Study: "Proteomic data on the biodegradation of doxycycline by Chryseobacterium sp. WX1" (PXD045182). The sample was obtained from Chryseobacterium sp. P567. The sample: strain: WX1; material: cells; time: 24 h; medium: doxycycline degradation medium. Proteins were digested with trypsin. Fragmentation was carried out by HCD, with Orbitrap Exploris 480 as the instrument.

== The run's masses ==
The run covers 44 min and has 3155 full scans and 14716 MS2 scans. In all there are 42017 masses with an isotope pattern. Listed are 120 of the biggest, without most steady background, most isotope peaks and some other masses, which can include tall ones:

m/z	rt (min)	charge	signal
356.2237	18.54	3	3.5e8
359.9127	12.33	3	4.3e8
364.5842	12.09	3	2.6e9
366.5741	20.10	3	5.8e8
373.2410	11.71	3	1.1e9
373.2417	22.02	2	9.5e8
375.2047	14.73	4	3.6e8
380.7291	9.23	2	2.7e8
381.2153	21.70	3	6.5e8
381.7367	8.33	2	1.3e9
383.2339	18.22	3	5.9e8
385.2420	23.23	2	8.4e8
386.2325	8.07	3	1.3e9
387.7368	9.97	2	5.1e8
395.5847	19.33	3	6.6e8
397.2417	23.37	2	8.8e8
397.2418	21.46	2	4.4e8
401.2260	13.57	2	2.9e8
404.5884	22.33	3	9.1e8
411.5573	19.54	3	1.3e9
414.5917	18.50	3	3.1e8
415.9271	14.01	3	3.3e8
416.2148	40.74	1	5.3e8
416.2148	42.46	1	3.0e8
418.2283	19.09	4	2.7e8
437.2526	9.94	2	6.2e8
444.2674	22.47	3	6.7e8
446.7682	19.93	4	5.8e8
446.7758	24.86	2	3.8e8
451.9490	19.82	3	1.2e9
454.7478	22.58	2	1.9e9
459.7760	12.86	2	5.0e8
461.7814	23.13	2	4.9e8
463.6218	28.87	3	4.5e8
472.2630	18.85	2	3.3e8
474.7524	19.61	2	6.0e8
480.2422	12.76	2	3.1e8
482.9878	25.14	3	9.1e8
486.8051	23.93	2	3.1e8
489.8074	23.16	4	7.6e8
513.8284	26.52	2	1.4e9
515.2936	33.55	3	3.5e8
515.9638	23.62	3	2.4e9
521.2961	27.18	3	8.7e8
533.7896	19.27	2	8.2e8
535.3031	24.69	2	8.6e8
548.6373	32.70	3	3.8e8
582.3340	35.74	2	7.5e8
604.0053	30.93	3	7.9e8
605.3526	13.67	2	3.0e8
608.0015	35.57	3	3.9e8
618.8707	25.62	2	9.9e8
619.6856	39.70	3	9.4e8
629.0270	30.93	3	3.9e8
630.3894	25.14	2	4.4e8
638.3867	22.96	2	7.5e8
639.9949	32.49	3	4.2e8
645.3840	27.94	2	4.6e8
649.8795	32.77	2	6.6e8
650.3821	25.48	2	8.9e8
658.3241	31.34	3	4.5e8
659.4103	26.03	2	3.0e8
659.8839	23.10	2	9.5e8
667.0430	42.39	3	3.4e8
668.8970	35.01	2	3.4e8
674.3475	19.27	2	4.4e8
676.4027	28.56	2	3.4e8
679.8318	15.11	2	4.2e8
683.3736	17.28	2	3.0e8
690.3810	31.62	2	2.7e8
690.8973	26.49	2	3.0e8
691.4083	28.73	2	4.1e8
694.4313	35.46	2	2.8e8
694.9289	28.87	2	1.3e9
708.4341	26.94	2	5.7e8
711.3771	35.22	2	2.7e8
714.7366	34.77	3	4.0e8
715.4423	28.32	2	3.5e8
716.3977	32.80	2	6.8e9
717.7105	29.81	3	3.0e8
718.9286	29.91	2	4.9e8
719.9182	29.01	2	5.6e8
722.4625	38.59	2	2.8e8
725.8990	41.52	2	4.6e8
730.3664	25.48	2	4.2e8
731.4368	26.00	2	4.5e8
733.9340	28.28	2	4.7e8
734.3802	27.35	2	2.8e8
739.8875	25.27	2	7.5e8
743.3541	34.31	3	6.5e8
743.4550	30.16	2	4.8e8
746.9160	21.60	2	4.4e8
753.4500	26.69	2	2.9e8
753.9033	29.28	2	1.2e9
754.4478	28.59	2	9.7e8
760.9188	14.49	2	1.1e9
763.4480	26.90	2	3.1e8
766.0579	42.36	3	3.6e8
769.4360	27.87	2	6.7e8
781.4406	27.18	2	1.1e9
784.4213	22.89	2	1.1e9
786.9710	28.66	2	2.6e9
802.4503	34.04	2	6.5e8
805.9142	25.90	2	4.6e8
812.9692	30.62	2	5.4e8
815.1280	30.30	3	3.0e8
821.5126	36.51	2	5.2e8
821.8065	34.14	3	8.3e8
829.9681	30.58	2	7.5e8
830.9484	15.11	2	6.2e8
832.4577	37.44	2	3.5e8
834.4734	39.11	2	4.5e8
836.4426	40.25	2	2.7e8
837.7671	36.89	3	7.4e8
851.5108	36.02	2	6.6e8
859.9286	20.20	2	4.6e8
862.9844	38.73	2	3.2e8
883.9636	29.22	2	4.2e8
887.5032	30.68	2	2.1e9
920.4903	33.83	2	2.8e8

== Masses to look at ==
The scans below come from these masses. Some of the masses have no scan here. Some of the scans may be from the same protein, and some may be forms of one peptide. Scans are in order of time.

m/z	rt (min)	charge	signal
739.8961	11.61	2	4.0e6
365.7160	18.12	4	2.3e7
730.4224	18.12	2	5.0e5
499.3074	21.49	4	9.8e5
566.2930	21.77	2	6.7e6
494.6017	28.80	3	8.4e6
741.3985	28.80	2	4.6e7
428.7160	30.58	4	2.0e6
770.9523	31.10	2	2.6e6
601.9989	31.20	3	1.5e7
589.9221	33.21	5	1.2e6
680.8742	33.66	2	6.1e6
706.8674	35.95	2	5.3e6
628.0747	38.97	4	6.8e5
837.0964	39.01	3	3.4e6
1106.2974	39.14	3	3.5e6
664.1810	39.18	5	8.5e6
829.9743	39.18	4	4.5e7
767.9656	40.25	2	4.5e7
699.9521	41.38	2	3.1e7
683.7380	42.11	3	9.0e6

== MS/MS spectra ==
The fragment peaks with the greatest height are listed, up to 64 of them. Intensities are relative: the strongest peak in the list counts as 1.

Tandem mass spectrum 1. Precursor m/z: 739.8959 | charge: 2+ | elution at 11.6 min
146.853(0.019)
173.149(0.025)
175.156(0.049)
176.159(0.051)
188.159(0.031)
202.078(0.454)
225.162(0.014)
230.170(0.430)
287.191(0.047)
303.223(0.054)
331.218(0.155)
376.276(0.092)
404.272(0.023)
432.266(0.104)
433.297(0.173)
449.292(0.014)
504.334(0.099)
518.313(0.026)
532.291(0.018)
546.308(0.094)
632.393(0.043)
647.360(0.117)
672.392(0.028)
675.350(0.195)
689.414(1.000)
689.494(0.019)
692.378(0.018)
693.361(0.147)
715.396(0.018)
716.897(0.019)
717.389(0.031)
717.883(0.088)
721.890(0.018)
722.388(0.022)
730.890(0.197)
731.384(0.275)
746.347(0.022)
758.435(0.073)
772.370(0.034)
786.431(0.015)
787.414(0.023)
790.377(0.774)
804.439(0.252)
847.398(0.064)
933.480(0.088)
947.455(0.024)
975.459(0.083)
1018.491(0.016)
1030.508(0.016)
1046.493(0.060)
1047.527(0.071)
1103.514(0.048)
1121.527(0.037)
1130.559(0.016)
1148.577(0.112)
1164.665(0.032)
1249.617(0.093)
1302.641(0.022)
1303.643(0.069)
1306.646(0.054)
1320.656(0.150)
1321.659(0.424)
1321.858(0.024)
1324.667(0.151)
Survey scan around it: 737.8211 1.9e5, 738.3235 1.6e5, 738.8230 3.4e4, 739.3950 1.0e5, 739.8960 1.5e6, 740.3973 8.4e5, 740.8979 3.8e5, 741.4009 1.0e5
Suggested sequence: (+229.16)-TTNEN(+0.98)GQAGK(+229.16) (0.99)
From: AraC family transcriptional regulator (EU348_03150, A0A411DIK8, Chryseobacterium indologenes)
Annotated peaks: 376.28 [y1] | 433.30 [y2] | 504.33 [y3] | 632.39 [y4] | 689.41 [y5] | 804.44 [y6] | 933.48 [y7] | 1047.53 [y8] | 1148.58 [y9] | 331.22 [b1] | 432.27 [b2] | 546.31 [b3] | 675.35 [b4] | 790.38 [b5] | 847.40 [b6] | 975.46 [b7] | 1046.49 [b8] | 1103.51 [b9] | 672.39 [y5-NH3] | 787.41 [y6-NH3] | 1030.51 [y8-NH3] | 1130.56 [y9-H2O] | 772.37 [b5-H2O] | 303.22 [a1] | 404.27 [a2] | 518.31 [a3] | 647.36 [a4] | 730.89 [precursor-H2O(2+)] | 731.38 [precursor-NH3(2+)] | 230.17 [cleaved tag]

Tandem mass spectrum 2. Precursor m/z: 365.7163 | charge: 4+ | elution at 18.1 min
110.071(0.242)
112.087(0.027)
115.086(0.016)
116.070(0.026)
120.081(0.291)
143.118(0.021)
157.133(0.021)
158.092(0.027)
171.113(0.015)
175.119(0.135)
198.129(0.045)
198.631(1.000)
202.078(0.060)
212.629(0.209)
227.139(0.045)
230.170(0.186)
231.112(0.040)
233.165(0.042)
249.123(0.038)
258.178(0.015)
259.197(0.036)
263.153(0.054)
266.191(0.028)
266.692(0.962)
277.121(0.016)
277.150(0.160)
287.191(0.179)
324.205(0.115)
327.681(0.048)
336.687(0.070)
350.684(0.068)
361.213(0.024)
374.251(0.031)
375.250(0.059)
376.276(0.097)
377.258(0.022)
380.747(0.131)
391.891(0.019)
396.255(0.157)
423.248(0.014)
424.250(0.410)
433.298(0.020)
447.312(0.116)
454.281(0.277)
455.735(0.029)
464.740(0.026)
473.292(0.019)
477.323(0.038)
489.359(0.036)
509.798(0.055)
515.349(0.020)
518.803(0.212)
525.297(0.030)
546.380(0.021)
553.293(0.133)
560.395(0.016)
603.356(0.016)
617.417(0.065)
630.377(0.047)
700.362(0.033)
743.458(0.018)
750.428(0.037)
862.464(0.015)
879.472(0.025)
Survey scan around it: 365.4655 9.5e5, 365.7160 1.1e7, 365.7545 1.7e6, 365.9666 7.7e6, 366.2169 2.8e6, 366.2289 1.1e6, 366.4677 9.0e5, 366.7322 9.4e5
Suggested sequence: (+229.16)-GHEFLDK(+229.16)R (0.99)
From: Ribosomal RNA small subunit methyltransferase A (rsmA, A0A411DLH7, Chryseobacterium indologenes)
Annotated peaks: 175.12 [y1] | 266.69 [y2(2+)] | 324.21 [y3(2+)] | 380.75 [y4(2+)] | 454.28 [y5(2+)] | 518.80 [y6(2+)] | 391.89 [y7(3+)] | 287.19 [b1] | 424.25 [b2] | 212.63 [b2(2+)] | 553.29 [b3] | 277.15 [b3(2+)] | 700.36 [b4] | 350.68 [b4(2+)] | 464.74 [b6(2+)] | 158.09 [y1-NH3] | 515.35 [y2-NH3] | 258.18 [y2-NH3(2+)] | 630.38 [y3-NH3] | 743.46 [y4-NH3] | 509.80 [y6-H2O(2+)] | 455.74 [b6-H2O(2+)] | 259.20 [a1] | 396.26 [a2] | 525.30 [a3] | 361.21 [precursor-H2O(4+)] | 473.29 [internal DK(+229.16)] | 110.07 [imm H] | 112.09 [imm R-NH3] | 120.08 [imm F] | 230.17 [cleaved tag]

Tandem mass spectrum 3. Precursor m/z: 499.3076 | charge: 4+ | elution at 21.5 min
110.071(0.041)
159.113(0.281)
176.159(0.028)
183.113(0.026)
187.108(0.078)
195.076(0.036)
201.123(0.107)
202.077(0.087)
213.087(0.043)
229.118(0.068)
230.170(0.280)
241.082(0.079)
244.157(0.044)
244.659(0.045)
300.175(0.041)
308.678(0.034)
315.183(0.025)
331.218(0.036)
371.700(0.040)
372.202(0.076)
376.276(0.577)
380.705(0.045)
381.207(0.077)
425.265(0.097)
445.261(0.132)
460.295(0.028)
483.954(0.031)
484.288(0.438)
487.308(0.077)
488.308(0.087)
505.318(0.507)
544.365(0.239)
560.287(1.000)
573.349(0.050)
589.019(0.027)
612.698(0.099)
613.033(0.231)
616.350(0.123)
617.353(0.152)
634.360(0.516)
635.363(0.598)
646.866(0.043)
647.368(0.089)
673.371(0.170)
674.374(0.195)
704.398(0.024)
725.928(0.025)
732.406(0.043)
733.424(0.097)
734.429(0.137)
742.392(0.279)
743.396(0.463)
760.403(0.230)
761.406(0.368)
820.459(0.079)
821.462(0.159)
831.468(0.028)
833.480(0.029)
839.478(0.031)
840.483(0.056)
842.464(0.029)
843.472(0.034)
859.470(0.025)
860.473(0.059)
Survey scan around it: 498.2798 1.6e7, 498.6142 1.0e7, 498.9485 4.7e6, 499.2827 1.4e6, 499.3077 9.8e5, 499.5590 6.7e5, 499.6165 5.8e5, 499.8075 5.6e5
Suggested sequence: (+229.16)-K(+229.16)FDEK(+229.16)DPAK(+229.16) (0.90)
From: TIGR02757 family protein (EU348_08500, A0A411DU05, Chryseobacterium indologenes)
Annotated peaks: 376.28 [y1] | 544.37 [y3] | 573.35 [y6(2+)] | 704.40 [y8(2+)] | 425.27 [b3(2+)] | 725.93 [b6(2+)] | 484.29 [b6(3+)] | 230.17 [cleaved tag]

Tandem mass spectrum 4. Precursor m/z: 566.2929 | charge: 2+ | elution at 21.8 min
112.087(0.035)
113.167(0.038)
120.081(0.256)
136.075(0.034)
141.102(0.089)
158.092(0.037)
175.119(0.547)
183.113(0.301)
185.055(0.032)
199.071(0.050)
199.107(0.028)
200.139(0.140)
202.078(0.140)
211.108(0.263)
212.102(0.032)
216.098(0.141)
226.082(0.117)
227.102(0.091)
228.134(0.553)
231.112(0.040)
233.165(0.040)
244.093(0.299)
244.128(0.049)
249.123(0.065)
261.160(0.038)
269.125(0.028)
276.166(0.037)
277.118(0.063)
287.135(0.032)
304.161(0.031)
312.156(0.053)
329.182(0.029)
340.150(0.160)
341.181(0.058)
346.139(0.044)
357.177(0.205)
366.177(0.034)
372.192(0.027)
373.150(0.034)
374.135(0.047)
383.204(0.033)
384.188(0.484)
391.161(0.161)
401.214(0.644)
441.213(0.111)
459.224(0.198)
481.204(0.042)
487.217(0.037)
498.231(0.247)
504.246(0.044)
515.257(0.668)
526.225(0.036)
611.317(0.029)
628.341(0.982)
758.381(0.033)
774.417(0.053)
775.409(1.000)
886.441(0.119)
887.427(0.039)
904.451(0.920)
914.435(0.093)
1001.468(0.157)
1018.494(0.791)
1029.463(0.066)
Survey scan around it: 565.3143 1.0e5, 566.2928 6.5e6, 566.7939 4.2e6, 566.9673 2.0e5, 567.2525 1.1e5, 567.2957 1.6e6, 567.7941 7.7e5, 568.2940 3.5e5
Suggested sequence: INEFLNPER (0.99)
From: tRNA threonylcarbamoyladenosine dehydratase (EU348_13605, A0A411DP68, Chryseobacterium indologenes)
Annotated peaks: 175.12 [y1] | 304.16 [y2] | 401.21 [y3] | 515.26 [y4] | 628.34 [y5] | 775.41 [y6] | 904.45 [y7] | 1018.49 [y8] | 228.13 [b2] | 357.18 [b3] | 504.25 [b4] | 158.09 [y1-NH3] | 287.14 [y2-NH3] | 383.20 [y3-H2O] | 384.19 [y3-NH3] | 498.23 [y4-NH3] | 611.32 [y5-NH3] | 758.38 [y6-NH3] | 886.44 [y7-H2O] | 887.43 [y7-NH3] | 1001.47 [y8-NH3] | 211.11 [b2-NH3] | 340.15 [b3-NH3] | 487.22 [b4-NH3] | 200.14 [a2] | 329.18 [a3] | 199.11 [internal PE-CO] | 212.10 [internal NP] | 216.10 [internal NE-CO] | 226.08 [internal NE-H2O] | 227.10 [internal PE] | 233.17 [internal FL-CO] | 244.09 [internal NE] | 249.12 [internal EF-CO] | 261.16 [internal FL] | 277.12 [internal EF] | 373.15 [internal NEF-H2O] | 391.16 [internal NEF] | 112.09 [imm R-NH3] | 120.08 [imm F]

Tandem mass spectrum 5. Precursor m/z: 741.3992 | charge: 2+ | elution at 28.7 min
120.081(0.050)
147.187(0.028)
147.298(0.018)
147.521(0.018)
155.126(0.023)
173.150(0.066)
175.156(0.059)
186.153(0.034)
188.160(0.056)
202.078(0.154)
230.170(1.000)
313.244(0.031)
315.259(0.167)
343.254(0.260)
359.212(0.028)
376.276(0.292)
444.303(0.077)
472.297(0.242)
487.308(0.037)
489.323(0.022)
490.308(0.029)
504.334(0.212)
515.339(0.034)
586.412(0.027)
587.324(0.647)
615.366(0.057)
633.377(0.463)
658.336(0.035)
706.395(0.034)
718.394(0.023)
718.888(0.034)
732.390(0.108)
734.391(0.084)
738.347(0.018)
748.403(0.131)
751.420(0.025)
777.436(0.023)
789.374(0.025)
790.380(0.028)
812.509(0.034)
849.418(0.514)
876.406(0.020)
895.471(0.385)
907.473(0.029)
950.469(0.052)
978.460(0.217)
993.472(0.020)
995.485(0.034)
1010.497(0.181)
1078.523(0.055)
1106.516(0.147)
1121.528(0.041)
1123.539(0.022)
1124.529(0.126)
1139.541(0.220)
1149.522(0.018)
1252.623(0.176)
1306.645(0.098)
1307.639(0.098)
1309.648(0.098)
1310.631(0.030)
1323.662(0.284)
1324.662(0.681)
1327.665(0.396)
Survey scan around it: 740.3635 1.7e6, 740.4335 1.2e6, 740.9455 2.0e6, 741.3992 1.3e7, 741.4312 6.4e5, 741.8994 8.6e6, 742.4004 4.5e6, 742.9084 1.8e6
Suggested sequence: (+229.16)-LEDFDEQK(+229.16) (0.99)
From: PorT family protein (EU348_09140, A0A411DLV0, Chryseobacterium indologenes)
Annotated peaks: 376.28 [y1] | 504.33 [y2] | 633.38 [y3] | 748.40 [y4] | 895.47 [y5] | 1010.50 [y6] | 1139.54 [y7] | 343.25 [b1] | 472.30 [b2] | 587.32 [b3] | 734.39 [b4] | 849.42 [b5] | 978.46 [b6] | 1106.52 [b7] | 487.31 [y2-NH3] | 615.37 [y3-H2O] | 993.47 [y6-NH3] | 1121.53 [y7-H2O] | 315.26 [a1] | 444.30 [a2] | 706.40 [a4] | 950.47 [a6] | 1078.52 [a7] | 732.39 [precursor-H2O(2+)] | 120.08 [imm F] | 230.17 [cleaved tag]

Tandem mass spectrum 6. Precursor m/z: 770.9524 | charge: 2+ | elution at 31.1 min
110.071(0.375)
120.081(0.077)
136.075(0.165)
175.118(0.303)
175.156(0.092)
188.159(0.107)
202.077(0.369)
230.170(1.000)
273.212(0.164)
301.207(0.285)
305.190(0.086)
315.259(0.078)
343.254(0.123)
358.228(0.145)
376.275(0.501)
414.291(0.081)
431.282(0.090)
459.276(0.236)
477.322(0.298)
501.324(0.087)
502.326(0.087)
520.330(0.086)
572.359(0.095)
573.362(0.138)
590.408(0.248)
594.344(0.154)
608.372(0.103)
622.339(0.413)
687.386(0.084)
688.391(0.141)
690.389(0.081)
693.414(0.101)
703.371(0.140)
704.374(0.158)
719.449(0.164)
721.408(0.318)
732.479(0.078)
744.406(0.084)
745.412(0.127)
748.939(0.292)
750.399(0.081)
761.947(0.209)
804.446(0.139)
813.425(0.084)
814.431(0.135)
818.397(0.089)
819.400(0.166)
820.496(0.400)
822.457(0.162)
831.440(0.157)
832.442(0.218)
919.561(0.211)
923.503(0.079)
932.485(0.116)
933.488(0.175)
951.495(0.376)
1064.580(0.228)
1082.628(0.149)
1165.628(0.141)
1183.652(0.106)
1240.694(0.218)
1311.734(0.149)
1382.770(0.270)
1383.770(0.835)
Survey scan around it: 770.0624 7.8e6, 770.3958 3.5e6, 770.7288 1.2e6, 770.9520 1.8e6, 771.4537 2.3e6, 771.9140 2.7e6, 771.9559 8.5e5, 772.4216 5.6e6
Suggested sequence: (+229.16)-AGTYVTELTK(+229.16) (0.99)
From: Peptide methionine sulfoxide reductase MsrA (msrA, A0A411DSG7, Chryseobacterium indologenes)
Annotated peaks: 376.28 [y1] | 477.32 [y2] | 590.41 [y3] | 719.45 [y4] | 820.50 [y5] | 919.56 [y6] | 1082.63 [y7] | 1240.69 [y9] | 301.21 [b1] | 358.23 [b2] | 459.28 [b3] | 622.34 [b4] | 721.41 [b5] | 822.46 [b6] | 951.50 [b7] | 1064.58 [b8] | 1165.63 [b9] | 804.45 [b6-H2O] | 933.49 [b7-H2O] | 273.21 [a1] | 431.28 [a3] | 594.34 [a4] | 693.41 [a5] | 923.50 [a7] | 761.95 [precursor-H2O(2+)] | 136.08 [imm Y] | 230.17 [cleaved tag]

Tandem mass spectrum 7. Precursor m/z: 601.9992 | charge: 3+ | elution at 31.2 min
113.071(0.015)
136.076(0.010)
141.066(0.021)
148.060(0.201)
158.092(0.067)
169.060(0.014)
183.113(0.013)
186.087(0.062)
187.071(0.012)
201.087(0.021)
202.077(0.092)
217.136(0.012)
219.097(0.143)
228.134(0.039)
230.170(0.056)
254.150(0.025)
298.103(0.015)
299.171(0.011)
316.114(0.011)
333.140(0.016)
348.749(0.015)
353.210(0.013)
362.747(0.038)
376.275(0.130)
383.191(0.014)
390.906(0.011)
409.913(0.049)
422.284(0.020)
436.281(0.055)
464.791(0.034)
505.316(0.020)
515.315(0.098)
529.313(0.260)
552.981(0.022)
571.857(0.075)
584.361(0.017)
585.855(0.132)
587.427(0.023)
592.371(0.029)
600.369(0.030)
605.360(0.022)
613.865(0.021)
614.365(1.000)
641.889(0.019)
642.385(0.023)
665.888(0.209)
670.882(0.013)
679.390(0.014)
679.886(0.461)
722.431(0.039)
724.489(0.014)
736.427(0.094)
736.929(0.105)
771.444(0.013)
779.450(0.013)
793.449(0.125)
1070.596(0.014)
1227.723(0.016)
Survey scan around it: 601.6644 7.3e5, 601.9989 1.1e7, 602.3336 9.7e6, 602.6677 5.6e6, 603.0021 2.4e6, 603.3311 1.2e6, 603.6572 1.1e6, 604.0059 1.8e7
Suggested sequence: (+229.16)-K(+229.16)HFGELGMLNAE (0.99)
From: Peptide methionine sulfoxide reductase MsrA (msrA, A0A411DSG7, Chryseobacterium indologenes)
Annotated peaks: 148.06 [y1] | 219.10 [y2] | 333.14 [y3] | 587.43 [b1] | 724.49 [b2] | 362.75 [b2(2+)] | 436.28 [b3(2+)] | 464.79 [b4(2+)] | 529.31 [b5(2+)] | 585.86 [b6(2+)] | 1227.72 [b7] | 614.37 [b7(2+)] | 679.89 [b8(2+)] | 736.43 [b9(2+)] | 793.45 [b10(2+)] | 201.09 [y2-H2O] | 316.11 [y3-NH3] | 605.36 [b7-H2O(2+)] | 670.88 [b8-H2O(2+)] | 158.09 [internal NA-CO] | 169.06 [internal GE-H2O] | 186.09 [internal NA] | 187.07 [internal GE] | 228.13 [internal LN] | 299.17 [internal LNA] | 230.17 [cleaved tag] | 736.93 [b9(2+) iso1]

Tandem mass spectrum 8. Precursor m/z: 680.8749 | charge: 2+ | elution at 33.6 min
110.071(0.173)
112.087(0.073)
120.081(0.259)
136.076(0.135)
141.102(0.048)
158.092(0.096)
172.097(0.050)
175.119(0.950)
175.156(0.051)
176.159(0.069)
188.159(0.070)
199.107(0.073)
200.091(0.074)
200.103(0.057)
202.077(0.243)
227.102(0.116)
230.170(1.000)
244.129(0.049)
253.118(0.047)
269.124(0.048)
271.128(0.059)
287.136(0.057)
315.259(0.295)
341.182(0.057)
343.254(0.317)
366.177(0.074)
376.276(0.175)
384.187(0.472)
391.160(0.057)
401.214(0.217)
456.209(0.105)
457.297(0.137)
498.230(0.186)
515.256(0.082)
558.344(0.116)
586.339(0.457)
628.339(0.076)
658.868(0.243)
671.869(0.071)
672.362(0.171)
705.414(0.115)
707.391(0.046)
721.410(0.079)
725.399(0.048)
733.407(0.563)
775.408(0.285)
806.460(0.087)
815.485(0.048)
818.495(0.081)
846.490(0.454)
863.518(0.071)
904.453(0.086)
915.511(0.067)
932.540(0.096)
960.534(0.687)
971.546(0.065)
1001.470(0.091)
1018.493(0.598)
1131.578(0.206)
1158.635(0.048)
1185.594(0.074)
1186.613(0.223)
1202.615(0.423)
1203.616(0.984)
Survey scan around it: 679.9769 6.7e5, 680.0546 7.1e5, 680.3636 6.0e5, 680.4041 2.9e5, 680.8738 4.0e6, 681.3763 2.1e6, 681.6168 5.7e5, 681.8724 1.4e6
Compared with scan 4, the neutral mass is about 229.16 Da heavier. Recurring here: that scan's y1, y3, y4, y5, y6, y7 and y8. Shifted by that mass: that scan's b2 to 457.30, b3 to 586.34, b4 to 733.41.
Suggested sequence: (+229.16)-INEFLNPER (0.99)
From: tRNA threonylcarbamoyladenosine dehydratase (EU348_13605, A0A411DP68, Chryseobacterium indologenes)
Annotated peaks: 175.12 [y1] | 401.21 [y3] | 515.26 [y4] | 628.34 [y5] | 775.41 [y6] | 904.45 [y7] | 1018.49 [y8] | 343.25 [b1] | 457.30 [b2] | 586.34 [b3] | 733.41 [b4] | 846.49 [b5] | 960.53 [b6] | 158.09 [y1-NH3] | 287.14 [y2-NH3] | 384.19 [y3-NH3] | 498.23 [y4-NH3] | 1001.47 [y8-NH3] | 315.26 [a1] | 558.34 [a3] | 705.41 [a4] | 818.50 [a5] | 932.54 [a6] | 671.87 [precursor-H2O(2+)] | 672.36 [precursor-NH3(2+)] | 199.11 [internal PE-CO] | 227.10 [internal PE] | 391.16 [internal NEF] | 112.09 [imm R-NH3] | 120.08 [imm F] | 230.17 [cleaved tag]

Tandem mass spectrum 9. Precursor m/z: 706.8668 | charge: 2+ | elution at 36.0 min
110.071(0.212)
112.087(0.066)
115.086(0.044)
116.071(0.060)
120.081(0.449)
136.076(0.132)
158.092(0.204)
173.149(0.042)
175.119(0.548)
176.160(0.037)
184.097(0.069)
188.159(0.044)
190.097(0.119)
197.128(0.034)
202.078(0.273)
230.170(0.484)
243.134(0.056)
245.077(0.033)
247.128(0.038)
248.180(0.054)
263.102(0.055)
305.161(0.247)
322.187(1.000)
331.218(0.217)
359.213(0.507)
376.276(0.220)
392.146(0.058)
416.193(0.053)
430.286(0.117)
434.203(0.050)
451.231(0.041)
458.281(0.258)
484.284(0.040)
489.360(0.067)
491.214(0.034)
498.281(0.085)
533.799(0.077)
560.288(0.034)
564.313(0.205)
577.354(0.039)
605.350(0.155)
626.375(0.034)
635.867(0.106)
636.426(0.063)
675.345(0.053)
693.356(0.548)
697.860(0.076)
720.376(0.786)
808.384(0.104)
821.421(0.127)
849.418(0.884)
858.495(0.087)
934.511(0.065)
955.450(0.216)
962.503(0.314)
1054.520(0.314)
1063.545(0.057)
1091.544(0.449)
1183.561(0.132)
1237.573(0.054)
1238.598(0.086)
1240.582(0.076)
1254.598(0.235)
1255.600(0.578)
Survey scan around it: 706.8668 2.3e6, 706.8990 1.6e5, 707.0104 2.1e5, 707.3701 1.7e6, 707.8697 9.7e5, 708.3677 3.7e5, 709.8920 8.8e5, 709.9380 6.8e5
Suggested sequence: (+229.16)-EVFDEIEFR (0.99)
From: DNA polymerase I (polA, A0A411DN72, Chryseobacterium indologenes)
Annotated peaks: 175.12 [y1] | 322.19 [y2] | 451.23 [y3] | 564.31 [y4] | 693.36 [y5] | 808.38 [y6] | 955.45 [y7] | 1054.52 [y8] | 359.21 [b1] | 458.28 [b2] | 605.35 [b3] | 720.38 [b4] | 849.42 [b5] | 962.50 [b6] | 1091.54 [b7] | 158.09 [y1-NH3] | 305.16 [y2-NH3] | 434.20 [y3-NH3] | 675.35 [y5-H2O] | 331.22 [a1] | 430.29 [a2] | 577.35 [a3] | 821.42 [a5] | 934.51 [a6] | 1063.55 [a7] | 697.86 [precursor-H2O(2+)] | 243.13 [internal EI] | 245.08 [internal DE] | 263.10 [internal FD] | 392.15 [internal FDE] | 491.21 [internal VFDE] | 112.09 [imm R-NH3] | 120.08 [imm F] | 230.17 [cleaved tag]

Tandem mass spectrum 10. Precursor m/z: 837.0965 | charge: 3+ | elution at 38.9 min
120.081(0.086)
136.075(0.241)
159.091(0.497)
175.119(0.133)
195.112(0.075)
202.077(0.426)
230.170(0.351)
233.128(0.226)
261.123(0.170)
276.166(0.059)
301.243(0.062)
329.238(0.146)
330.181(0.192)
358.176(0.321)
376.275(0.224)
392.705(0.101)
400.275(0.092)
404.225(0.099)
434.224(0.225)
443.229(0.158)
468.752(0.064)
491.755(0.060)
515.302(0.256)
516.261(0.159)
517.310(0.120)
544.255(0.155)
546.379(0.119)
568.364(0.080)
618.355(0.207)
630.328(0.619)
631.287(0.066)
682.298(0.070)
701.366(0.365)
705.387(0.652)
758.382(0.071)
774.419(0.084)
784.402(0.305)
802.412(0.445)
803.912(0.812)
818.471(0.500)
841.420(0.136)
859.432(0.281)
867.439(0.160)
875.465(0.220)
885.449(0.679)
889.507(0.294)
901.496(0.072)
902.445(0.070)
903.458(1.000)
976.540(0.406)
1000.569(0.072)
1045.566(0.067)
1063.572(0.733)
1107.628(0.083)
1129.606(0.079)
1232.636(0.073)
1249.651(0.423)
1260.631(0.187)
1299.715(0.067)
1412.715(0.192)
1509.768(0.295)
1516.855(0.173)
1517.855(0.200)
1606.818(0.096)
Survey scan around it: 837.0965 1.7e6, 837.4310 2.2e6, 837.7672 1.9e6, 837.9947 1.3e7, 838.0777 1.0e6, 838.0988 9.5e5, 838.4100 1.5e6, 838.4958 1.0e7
Suggested sequence: (+229.16)-VADN(+0.98)ATTPPYWSSAISTLQTR (0.99)
From: PorT family protein (EU348_09140, A0A411DLV0, Chryseobacterium indologenes)
Annotated peaks: 175.12 [y1] | 276.17 [y2] | 404.23 [y3] | 517.31 [y4] | 618.36 [y5] | 705.39 [y6] | 818.47 [y7] | 889.51 [y8] | 976.54 [y9] | 1063.57 [y10] | 1249.65 [y11] | 1412.72 [y12] | 1509.77 [y13] | 1606.82 [y14] | 803.91 [y14(2+)] | 329.24 [b1] | 400.28 [b2] | 515.30 [b3] | 630.33 [b4] | 701.37 [b5] | 802.41 [b6] | 903.46 [b7] | 1260.63 [b10] | 1045.57 [y10-H2O] | 784.40 [b6-H2O] | 885.45 [b7-H2O] | 301.24 [a1] | 774.42 [a6] | 875.47 [a7] | 1232.64 [a10] | 195.11 [internal PP] | 233.13 [internal PY-CO] | 261.12 [internal PY] | 358.18 [internal PPY] | 544.26 [internal PPYW] | 631.29 [internal PPYWS] | 136.08 [imm Y] | 159.09 [imm W] | 230.17 [cleaved tag]

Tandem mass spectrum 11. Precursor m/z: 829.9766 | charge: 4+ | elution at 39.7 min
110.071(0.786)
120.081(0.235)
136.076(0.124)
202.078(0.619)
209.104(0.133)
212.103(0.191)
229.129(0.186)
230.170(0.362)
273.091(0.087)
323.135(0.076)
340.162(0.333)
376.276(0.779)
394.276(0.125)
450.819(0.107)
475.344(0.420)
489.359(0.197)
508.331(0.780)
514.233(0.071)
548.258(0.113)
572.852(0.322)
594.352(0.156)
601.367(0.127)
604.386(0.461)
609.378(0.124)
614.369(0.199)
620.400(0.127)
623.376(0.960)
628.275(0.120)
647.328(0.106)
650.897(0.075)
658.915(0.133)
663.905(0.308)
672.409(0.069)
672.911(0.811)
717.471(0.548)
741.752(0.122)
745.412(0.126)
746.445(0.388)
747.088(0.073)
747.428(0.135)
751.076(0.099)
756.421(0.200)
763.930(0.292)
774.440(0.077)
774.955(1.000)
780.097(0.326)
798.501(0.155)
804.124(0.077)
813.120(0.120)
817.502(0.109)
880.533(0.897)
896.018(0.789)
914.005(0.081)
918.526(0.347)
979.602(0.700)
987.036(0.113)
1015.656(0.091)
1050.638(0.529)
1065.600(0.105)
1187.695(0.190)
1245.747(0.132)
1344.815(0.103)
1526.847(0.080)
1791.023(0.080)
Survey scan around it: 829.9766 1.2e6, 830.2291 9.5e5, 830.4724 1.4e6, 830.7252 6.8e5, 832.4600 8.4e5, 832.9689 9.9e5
Suggested sequence: (+229.16)-K(+229.16)VTLDETVFGIEPNQHAVYLEVK(+229.16) (0.99)
From: Large ribosomal subunit protein uL4 (rplD, A0A1Z3W7D2, Chryseobacterium indologenes)
Annotated peaks: 376.28 [y1] | 475.34 [y2] | 604.39 [y3] | 717.47 [y4] | 880.53 [y5] | 979.60 [y6] | 1050.64 [y7] | 1187.70 [y8] | 594.35 [y8(2+)] | 1526.85 [y11] | 763.93 [y11(2+)] | 987.04 [y15(2+)] | 394.28 [b3(2+)] | 450.82 [b4(2+)] | 1015.66 [b5] | 508.33 [b5(2+)] | 572.85 [b6(2+)] | 1245.75 [b7] | 623.38 [b7(2+)] | 1344.82 [b8] | 672.91 [b8(2+)] | 746.45 [b9(2+)] | 774.96 [b10(2+)] | 1791.02 [b12] | 896.02 [b12(2+)] | 1065.60 [b15(2+)] | 756.42 [b16(3+)] | 780.10 [b17(3+)] | 813.12 [b18(3+)] | 614.37 [b7-H2O(2+)] | 663.91 [b8-H2O(2+)] | 209.10 [internal HA] | 212.10 [internal PN] | 340.16 [internal PNQ] | 548.26 [internal PNQHA] | 647.33 [internal PNQHAV] | 110.07 [imm H] | 120.08 [imm F] | 136.08 [imm Y] | 230.17 [cleaved tag]

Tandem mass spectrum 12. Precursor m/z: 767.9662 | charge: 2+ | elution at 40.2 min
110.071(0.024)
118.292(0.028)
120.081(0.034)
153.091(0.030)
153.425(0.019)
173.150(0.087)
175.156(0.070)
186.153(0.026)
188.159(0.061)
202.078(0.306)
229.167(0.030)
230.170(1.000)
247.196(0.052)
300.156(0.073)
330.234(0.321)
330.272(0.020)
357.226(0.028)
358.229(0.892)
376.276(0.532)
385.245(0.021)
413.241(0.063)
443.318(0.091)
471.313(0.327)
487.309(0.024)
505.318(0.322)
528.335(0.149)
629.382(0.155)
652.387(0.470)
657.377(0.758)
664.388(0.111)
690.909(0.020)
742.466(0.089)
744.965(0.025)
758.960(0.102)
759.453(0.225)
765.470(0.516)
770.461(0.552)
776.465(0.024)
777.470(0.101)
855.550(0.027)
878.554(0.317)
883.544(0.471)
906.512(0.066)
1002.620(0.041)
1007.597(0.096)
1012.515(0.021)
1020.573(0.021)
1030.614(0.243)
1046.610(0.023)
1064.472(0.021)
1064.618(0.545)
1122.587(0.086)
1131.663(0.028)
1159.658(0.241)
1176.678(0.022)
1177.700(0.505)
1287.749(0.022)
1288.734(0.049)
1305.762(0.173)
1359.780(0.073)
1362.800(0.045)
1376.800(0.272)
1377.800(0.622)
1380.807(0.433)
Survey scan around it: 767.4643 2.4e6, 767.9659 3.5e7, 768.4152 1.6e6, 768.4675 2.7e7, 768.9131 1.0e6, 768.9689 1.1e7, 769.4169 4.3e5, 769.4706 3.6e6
Suggested sequence: (+229.16)-QLGEILFEK(+229.16) (0.99)
From: DNA polymerase I (polA, A0A411DN72, Chryseobacterium indologenes)
Annotated peaks: 376.28 [y1] | 505.32 [y2] | 652.39 [y3] | 765.47 [y4] | 878.55 [y5] | 1007.60 [y6] | 1064.62 [y7] | 1177.70 [y8] | 358.23 [b1] | 471.31 [b2] | 528.34 [b3] | 657.38 [b4] | 770.46 [b5] | 883.54 [b6] | 1030.61 [b7] | 1159.66 [b8] | 487.31 [y2-H2O] | 1046.61 [y7-H2O] | 330.23 [a1] | 443.32 [a2] | 629.38 [a4] | 742.47 [a5] | 855.55 [a6] | 1002.62 [a7] | 1131.66 [a8] | 758.96 [precursor-H2O(2+)] | 759.45 [precursor-NH3(2+)] | 300.16 [internal LGE] | 413.24 [internal LGEI] | 120.08 [imm F] | 230.17 [cleaved tag]

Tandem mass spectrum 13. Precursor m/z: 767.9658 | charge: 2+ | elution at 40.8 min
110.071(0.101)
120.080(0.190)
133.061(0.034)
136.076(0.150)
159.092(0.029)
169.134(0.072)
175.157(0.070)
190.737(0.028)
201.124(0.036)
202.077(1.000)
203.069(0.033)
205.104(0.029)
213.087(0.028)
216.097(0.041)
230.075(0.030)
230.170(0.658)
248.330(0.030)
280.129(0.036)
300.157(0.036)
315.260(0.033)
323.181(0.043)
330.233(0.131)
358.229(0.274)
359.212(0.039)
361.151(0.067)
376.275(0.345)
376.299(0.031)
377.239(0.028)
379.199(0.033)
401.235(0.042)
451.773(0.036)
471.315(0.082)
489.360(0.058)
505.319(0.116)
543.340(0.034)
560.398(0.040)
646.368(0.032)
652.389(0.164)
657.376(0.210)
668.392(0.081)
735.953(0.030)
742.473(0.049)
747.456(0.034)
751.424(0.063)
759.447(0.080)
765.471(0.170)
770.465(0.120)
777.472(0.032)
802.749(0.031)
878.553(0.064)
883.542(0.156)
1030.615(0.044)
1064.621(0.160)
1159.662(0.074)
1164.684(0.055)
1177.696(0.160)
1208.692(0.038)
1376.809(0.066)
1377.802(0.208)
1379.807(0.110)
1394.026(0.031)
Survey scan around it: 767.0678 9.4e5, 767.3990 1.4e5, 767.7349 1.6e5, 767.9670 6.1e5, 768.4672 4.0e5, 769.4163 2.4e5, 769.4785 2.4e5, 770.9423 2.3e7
Same precursor as scan 12. The peaks in common include that scan's b8, y1, y2, y3, y4, y5, y7 and y8.
Suggested sequence: (+229.16)-QLGEILFEK(+229.16) (0.99)
From: DNA polymerase I (polA, A0A411DN72, Chryseobacterium indologenes)
Annotated peaks: 376.28 [y1] | 505.32 [y2] | 652.39 [y3] | 765.47 [y4] | 878.55 [y5] | 1064.62 [y7] | 1177.70 [y8] | 358.23 [b1] | 471.32 [b2] | 657.38 [b4] | 770.47 [b5] | 883.54 [b6] | 1030.62 [b7] | 1159.66 [b8] | 747.46 [y4-H2O] | 330.23 [a1] | 759.45 [precursor-NH3(2+)] | 300.16 [internal LGE] | 120.08 [imm F] | 230.17 [cleaved tag]

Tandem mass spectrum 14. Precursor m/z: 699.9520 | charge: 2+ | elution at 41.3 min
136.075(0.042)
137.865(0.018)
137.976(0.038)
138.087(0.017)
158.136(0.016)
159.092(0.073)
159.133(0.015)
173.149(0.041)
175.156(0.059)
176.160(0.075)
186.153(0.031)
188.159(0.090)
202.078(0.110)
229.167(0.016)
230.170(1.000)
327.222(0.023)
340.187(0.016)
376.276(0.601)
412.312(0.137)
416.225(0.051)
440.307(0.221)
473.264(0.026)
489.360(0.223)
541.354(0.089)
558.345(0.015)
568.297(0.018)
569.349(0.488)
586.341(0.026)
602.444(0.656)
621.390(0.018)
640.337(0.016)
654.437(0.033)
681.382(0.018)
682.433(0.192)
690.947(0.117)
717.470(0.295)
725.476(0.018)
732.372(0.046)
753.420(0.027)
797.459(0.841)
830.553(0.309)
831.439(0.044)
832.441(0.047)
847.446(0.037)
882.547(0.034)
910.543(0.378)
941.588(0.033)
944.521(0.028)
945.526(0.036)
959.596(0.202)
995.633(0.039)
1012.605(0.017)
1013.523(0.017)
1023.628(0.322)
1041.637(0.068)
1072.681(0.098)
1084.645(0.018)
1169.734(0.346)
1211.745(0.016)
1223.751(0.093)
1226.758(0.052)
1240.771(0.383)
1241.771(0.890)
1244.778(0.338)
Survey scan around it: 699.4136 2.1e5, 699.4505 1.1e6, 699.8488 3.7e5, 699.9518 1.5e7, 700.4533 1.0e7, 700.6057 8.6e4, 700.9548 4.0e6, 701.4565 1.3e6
Suggested sequence: (+229.16)-PLELDLIK(+229.16) (0.99)
From: Aminodeoxychorismate lyase (EU348_05480, A0A411DJZ4, Chryseobacterium indologenes)
Annotated peaks: 376.28 [y1] | 489.36 [y2] | 602.44 [y3] | 717.47 [y4] | 830.55 [y5] | 959.60 [y6] | 1072.68 [y7] | 327.22 [b1] | 440.31 [b2] | 569.35 [b3] | 682.43 [b4] | 797.46 [b5] | 910.54 [b6] | 1023.63 [b7] | 941.59 [y6-H2O] | 412.31 [a2] | 541.35 [a3] | 654.44 [a4] | 882.55 [a6] | 995.63 [a7] | 690.95 [precursor-H2O(2+)] | 230.17 [cleaved tag]

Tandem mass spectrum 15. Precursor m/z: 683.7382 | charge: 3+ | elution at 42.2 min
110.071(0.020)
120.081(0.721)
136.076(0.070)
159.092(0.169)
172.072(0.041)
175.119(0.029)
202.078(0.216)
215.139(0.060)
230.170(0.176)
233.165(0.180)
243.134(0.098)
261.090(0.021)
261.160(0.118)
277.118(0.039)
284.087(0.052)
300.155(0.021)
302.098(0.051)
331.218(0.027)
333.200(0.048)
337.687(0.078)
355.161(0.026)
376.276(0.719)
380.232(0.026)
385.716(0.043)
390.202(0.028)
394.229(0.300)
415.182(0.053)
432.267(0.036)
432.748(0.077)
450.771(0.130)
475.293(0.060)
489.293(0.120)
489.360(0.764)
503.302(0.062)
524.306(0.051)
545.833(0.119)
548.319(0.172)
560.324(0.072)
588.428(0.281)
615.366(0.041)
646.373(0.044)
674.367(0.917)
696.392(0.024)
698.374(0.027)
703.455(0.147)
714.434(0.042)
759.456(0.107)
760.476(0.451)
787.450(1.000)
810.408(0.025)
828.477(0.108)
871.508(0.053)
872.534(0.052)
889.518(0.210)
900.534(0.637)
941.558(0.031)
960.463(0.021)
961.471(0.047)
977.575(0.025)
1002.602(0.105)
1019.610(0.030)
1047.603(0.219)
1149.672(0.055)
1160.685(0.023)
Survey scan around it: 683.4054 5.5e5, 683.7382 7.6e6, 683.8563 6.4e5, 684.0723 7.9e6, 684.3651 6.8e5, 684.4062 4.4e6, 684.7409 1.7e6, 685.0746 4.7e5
Suggested sequence: (+229.16)-TTAGNLLFLEGDVIK(+229.16) (0.99)
From: Aminodeoxychorismate lyase (EU348_05480, A0A411DJZ4, Chryseobacterium indologenes)
Annotated peaks: 376.28 [y1] | 489.36 [y2] | 588.43 [y3] | 703.46 [y4] | 760.48 [y5] | 889.52 [y6] | 1002.60 [y7] | 1149.67 [y8] | 331.22 [b1] | 432.27 [b2] | 503.30 [b3] | 560.32 [b4] | 674.37 [b5] | 787.45 [b6] | 900.53 [b7] | 1047.60 [b8] | 1160.69 [b9] | 871.51 [y6-H2O] | 646.37 [a5] | 759.46 [a6] | 872.53 [a7] | 1019.61 [a8] | 172.07 [internal GN] | 215.14 [internal LE-CO] | 233.17 [internal LF-CO] | 243.13 [internal LE] | 261.16 [internal LF] | 284.09 [internal EGD-H2O] | 300.16 [internal LEG] | 302.10 [internal EGD] | 390.20 [internal FLE] | 415.18 [internal LEGD] | 120.08 [imm F] | 230.17 [cleaved tag]

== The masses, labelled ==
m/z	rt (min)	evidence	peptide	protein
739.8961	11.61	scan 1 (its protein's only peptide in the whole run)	(+229.16)-TTNEN(+0.98)GQAGK(+229.16)	AraC family transcriptional regulator (A0A411DIK8) (rests on one peptide)
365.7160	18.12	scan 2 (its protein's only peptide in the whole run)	(+229.16)-GHEFLDK(+229.16)R	rsmA (rests on one peptide)
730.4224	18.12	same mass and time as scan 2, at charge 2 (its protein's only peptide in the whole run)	(+229.16)-GHEFLDK(+229.16)R	rsmA (rests on one peptide)
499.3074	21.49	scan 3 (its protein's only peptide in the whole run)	(+229.16)-K(+229.16)FDEK(+229.16)DPAK(+229.16)	TIGR02757 family protein (A0A411DU05) (rests on one peptide)
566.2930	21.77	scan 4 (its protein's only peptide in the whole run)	INEFLNPER	tRNA threonylcarbamoyladenosine dehydratase (A0A411DP68) (rests on one peptide)
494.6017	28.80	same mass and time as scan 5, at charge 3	(+229.16)-LEDFDEQK(+229.16)	PorT family protein (A0A411DLV0)
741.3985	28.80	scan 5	(+229.16)-LEDFDEQK(+229.16)	PorT family protein (A0A411DLV0)
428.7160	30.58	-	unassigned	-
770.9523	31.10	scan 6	(+229.16)-AGTYVTELTK(+229.16)	msrA
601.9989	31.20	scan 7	(+229.16)-K(+229.16)HFGELGMLNAE	msrA
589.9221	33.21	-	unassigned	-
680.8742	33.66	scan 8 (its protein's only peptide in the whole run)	(+229.16)-INEFLNPER	tRNA threonylcarbamoyladenosine dehydratase (A0A411DP68) (rests on one peptide)
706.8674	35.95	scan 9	(+229.16)-EVFDEIEFR	polA
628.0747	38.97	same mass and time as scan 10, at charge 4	(+229.16)-VADN(+0.98)ATTPPYWSSAISTLQTR	PorT family protein (A0A411DLV0)
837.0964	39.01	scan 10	(+229.16)-VADN(+0.98)ATTPPYWSSAISTLQTR	PorT family protein (A0A411DLV0)
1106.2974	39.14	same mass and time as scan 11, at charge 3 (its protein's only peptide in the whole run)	(+229.16)-K(+229.16)VTLDETVFGIEPNQHAVYLEVK(+229.16)	rplD (rests on one peptide)
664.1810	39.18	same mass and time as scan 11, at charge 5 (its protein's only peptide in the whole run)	(+229.16)-K(+229.16)VTLDETVFGIEPNQHAVYLEVK(+229.16)	rplD (rests on one peptide)
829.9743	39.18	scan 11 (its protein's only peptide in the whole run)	(+229.16)-K(+229.16)VTLDETVFGIEPNQHAVYLEVK(+229.16)	rplD (rests on one peptide)
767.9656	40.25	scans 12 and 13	(+229.16)-QLGEILFEK(+229.16)	polA
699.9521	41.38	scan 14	(+229.16)-PLELDLIK(+229.16)	Aminodeoxychorismate lyase (A0A411DJZ4)
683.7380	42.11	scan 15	(+229.16)-TTAGNLLFLEGDVIK(+229.16)	Aminodeoxychorismate lyase (A0A411DJZ4)

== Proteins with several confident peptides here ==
- Scans 5 and 10: 2 peptides of PorT family protein (EU348_09140, A0A411DLV0, Chryseobacterium indologenes). These scans cover residues 33-40 and 231-251 of its 260 residues.
- Scans 6 and 7: 2 peptides of Peptide methionine sulfoxide reductase MsrA (msrA, A0A411DSG7, Chryseobacterium indologenes). These scans cover residues 127-136 and 173-184 of its 184 residues.
- Scans 9, 12 and 13: 2 peptides of DNA polymerase I (polA, A0A411DN72, Chryseobacterium indologenes). These scans cover residues 277-285 and 600-608 of its 944 residues.
- Scans 14 and 15: 2 peptides of Aminodeoxychorismate lyase (EU348_05480, A0A411DJZ4, Chryseobacterium indologenes). These scans cover residues 121-128 and 174-188 of its 271 residues.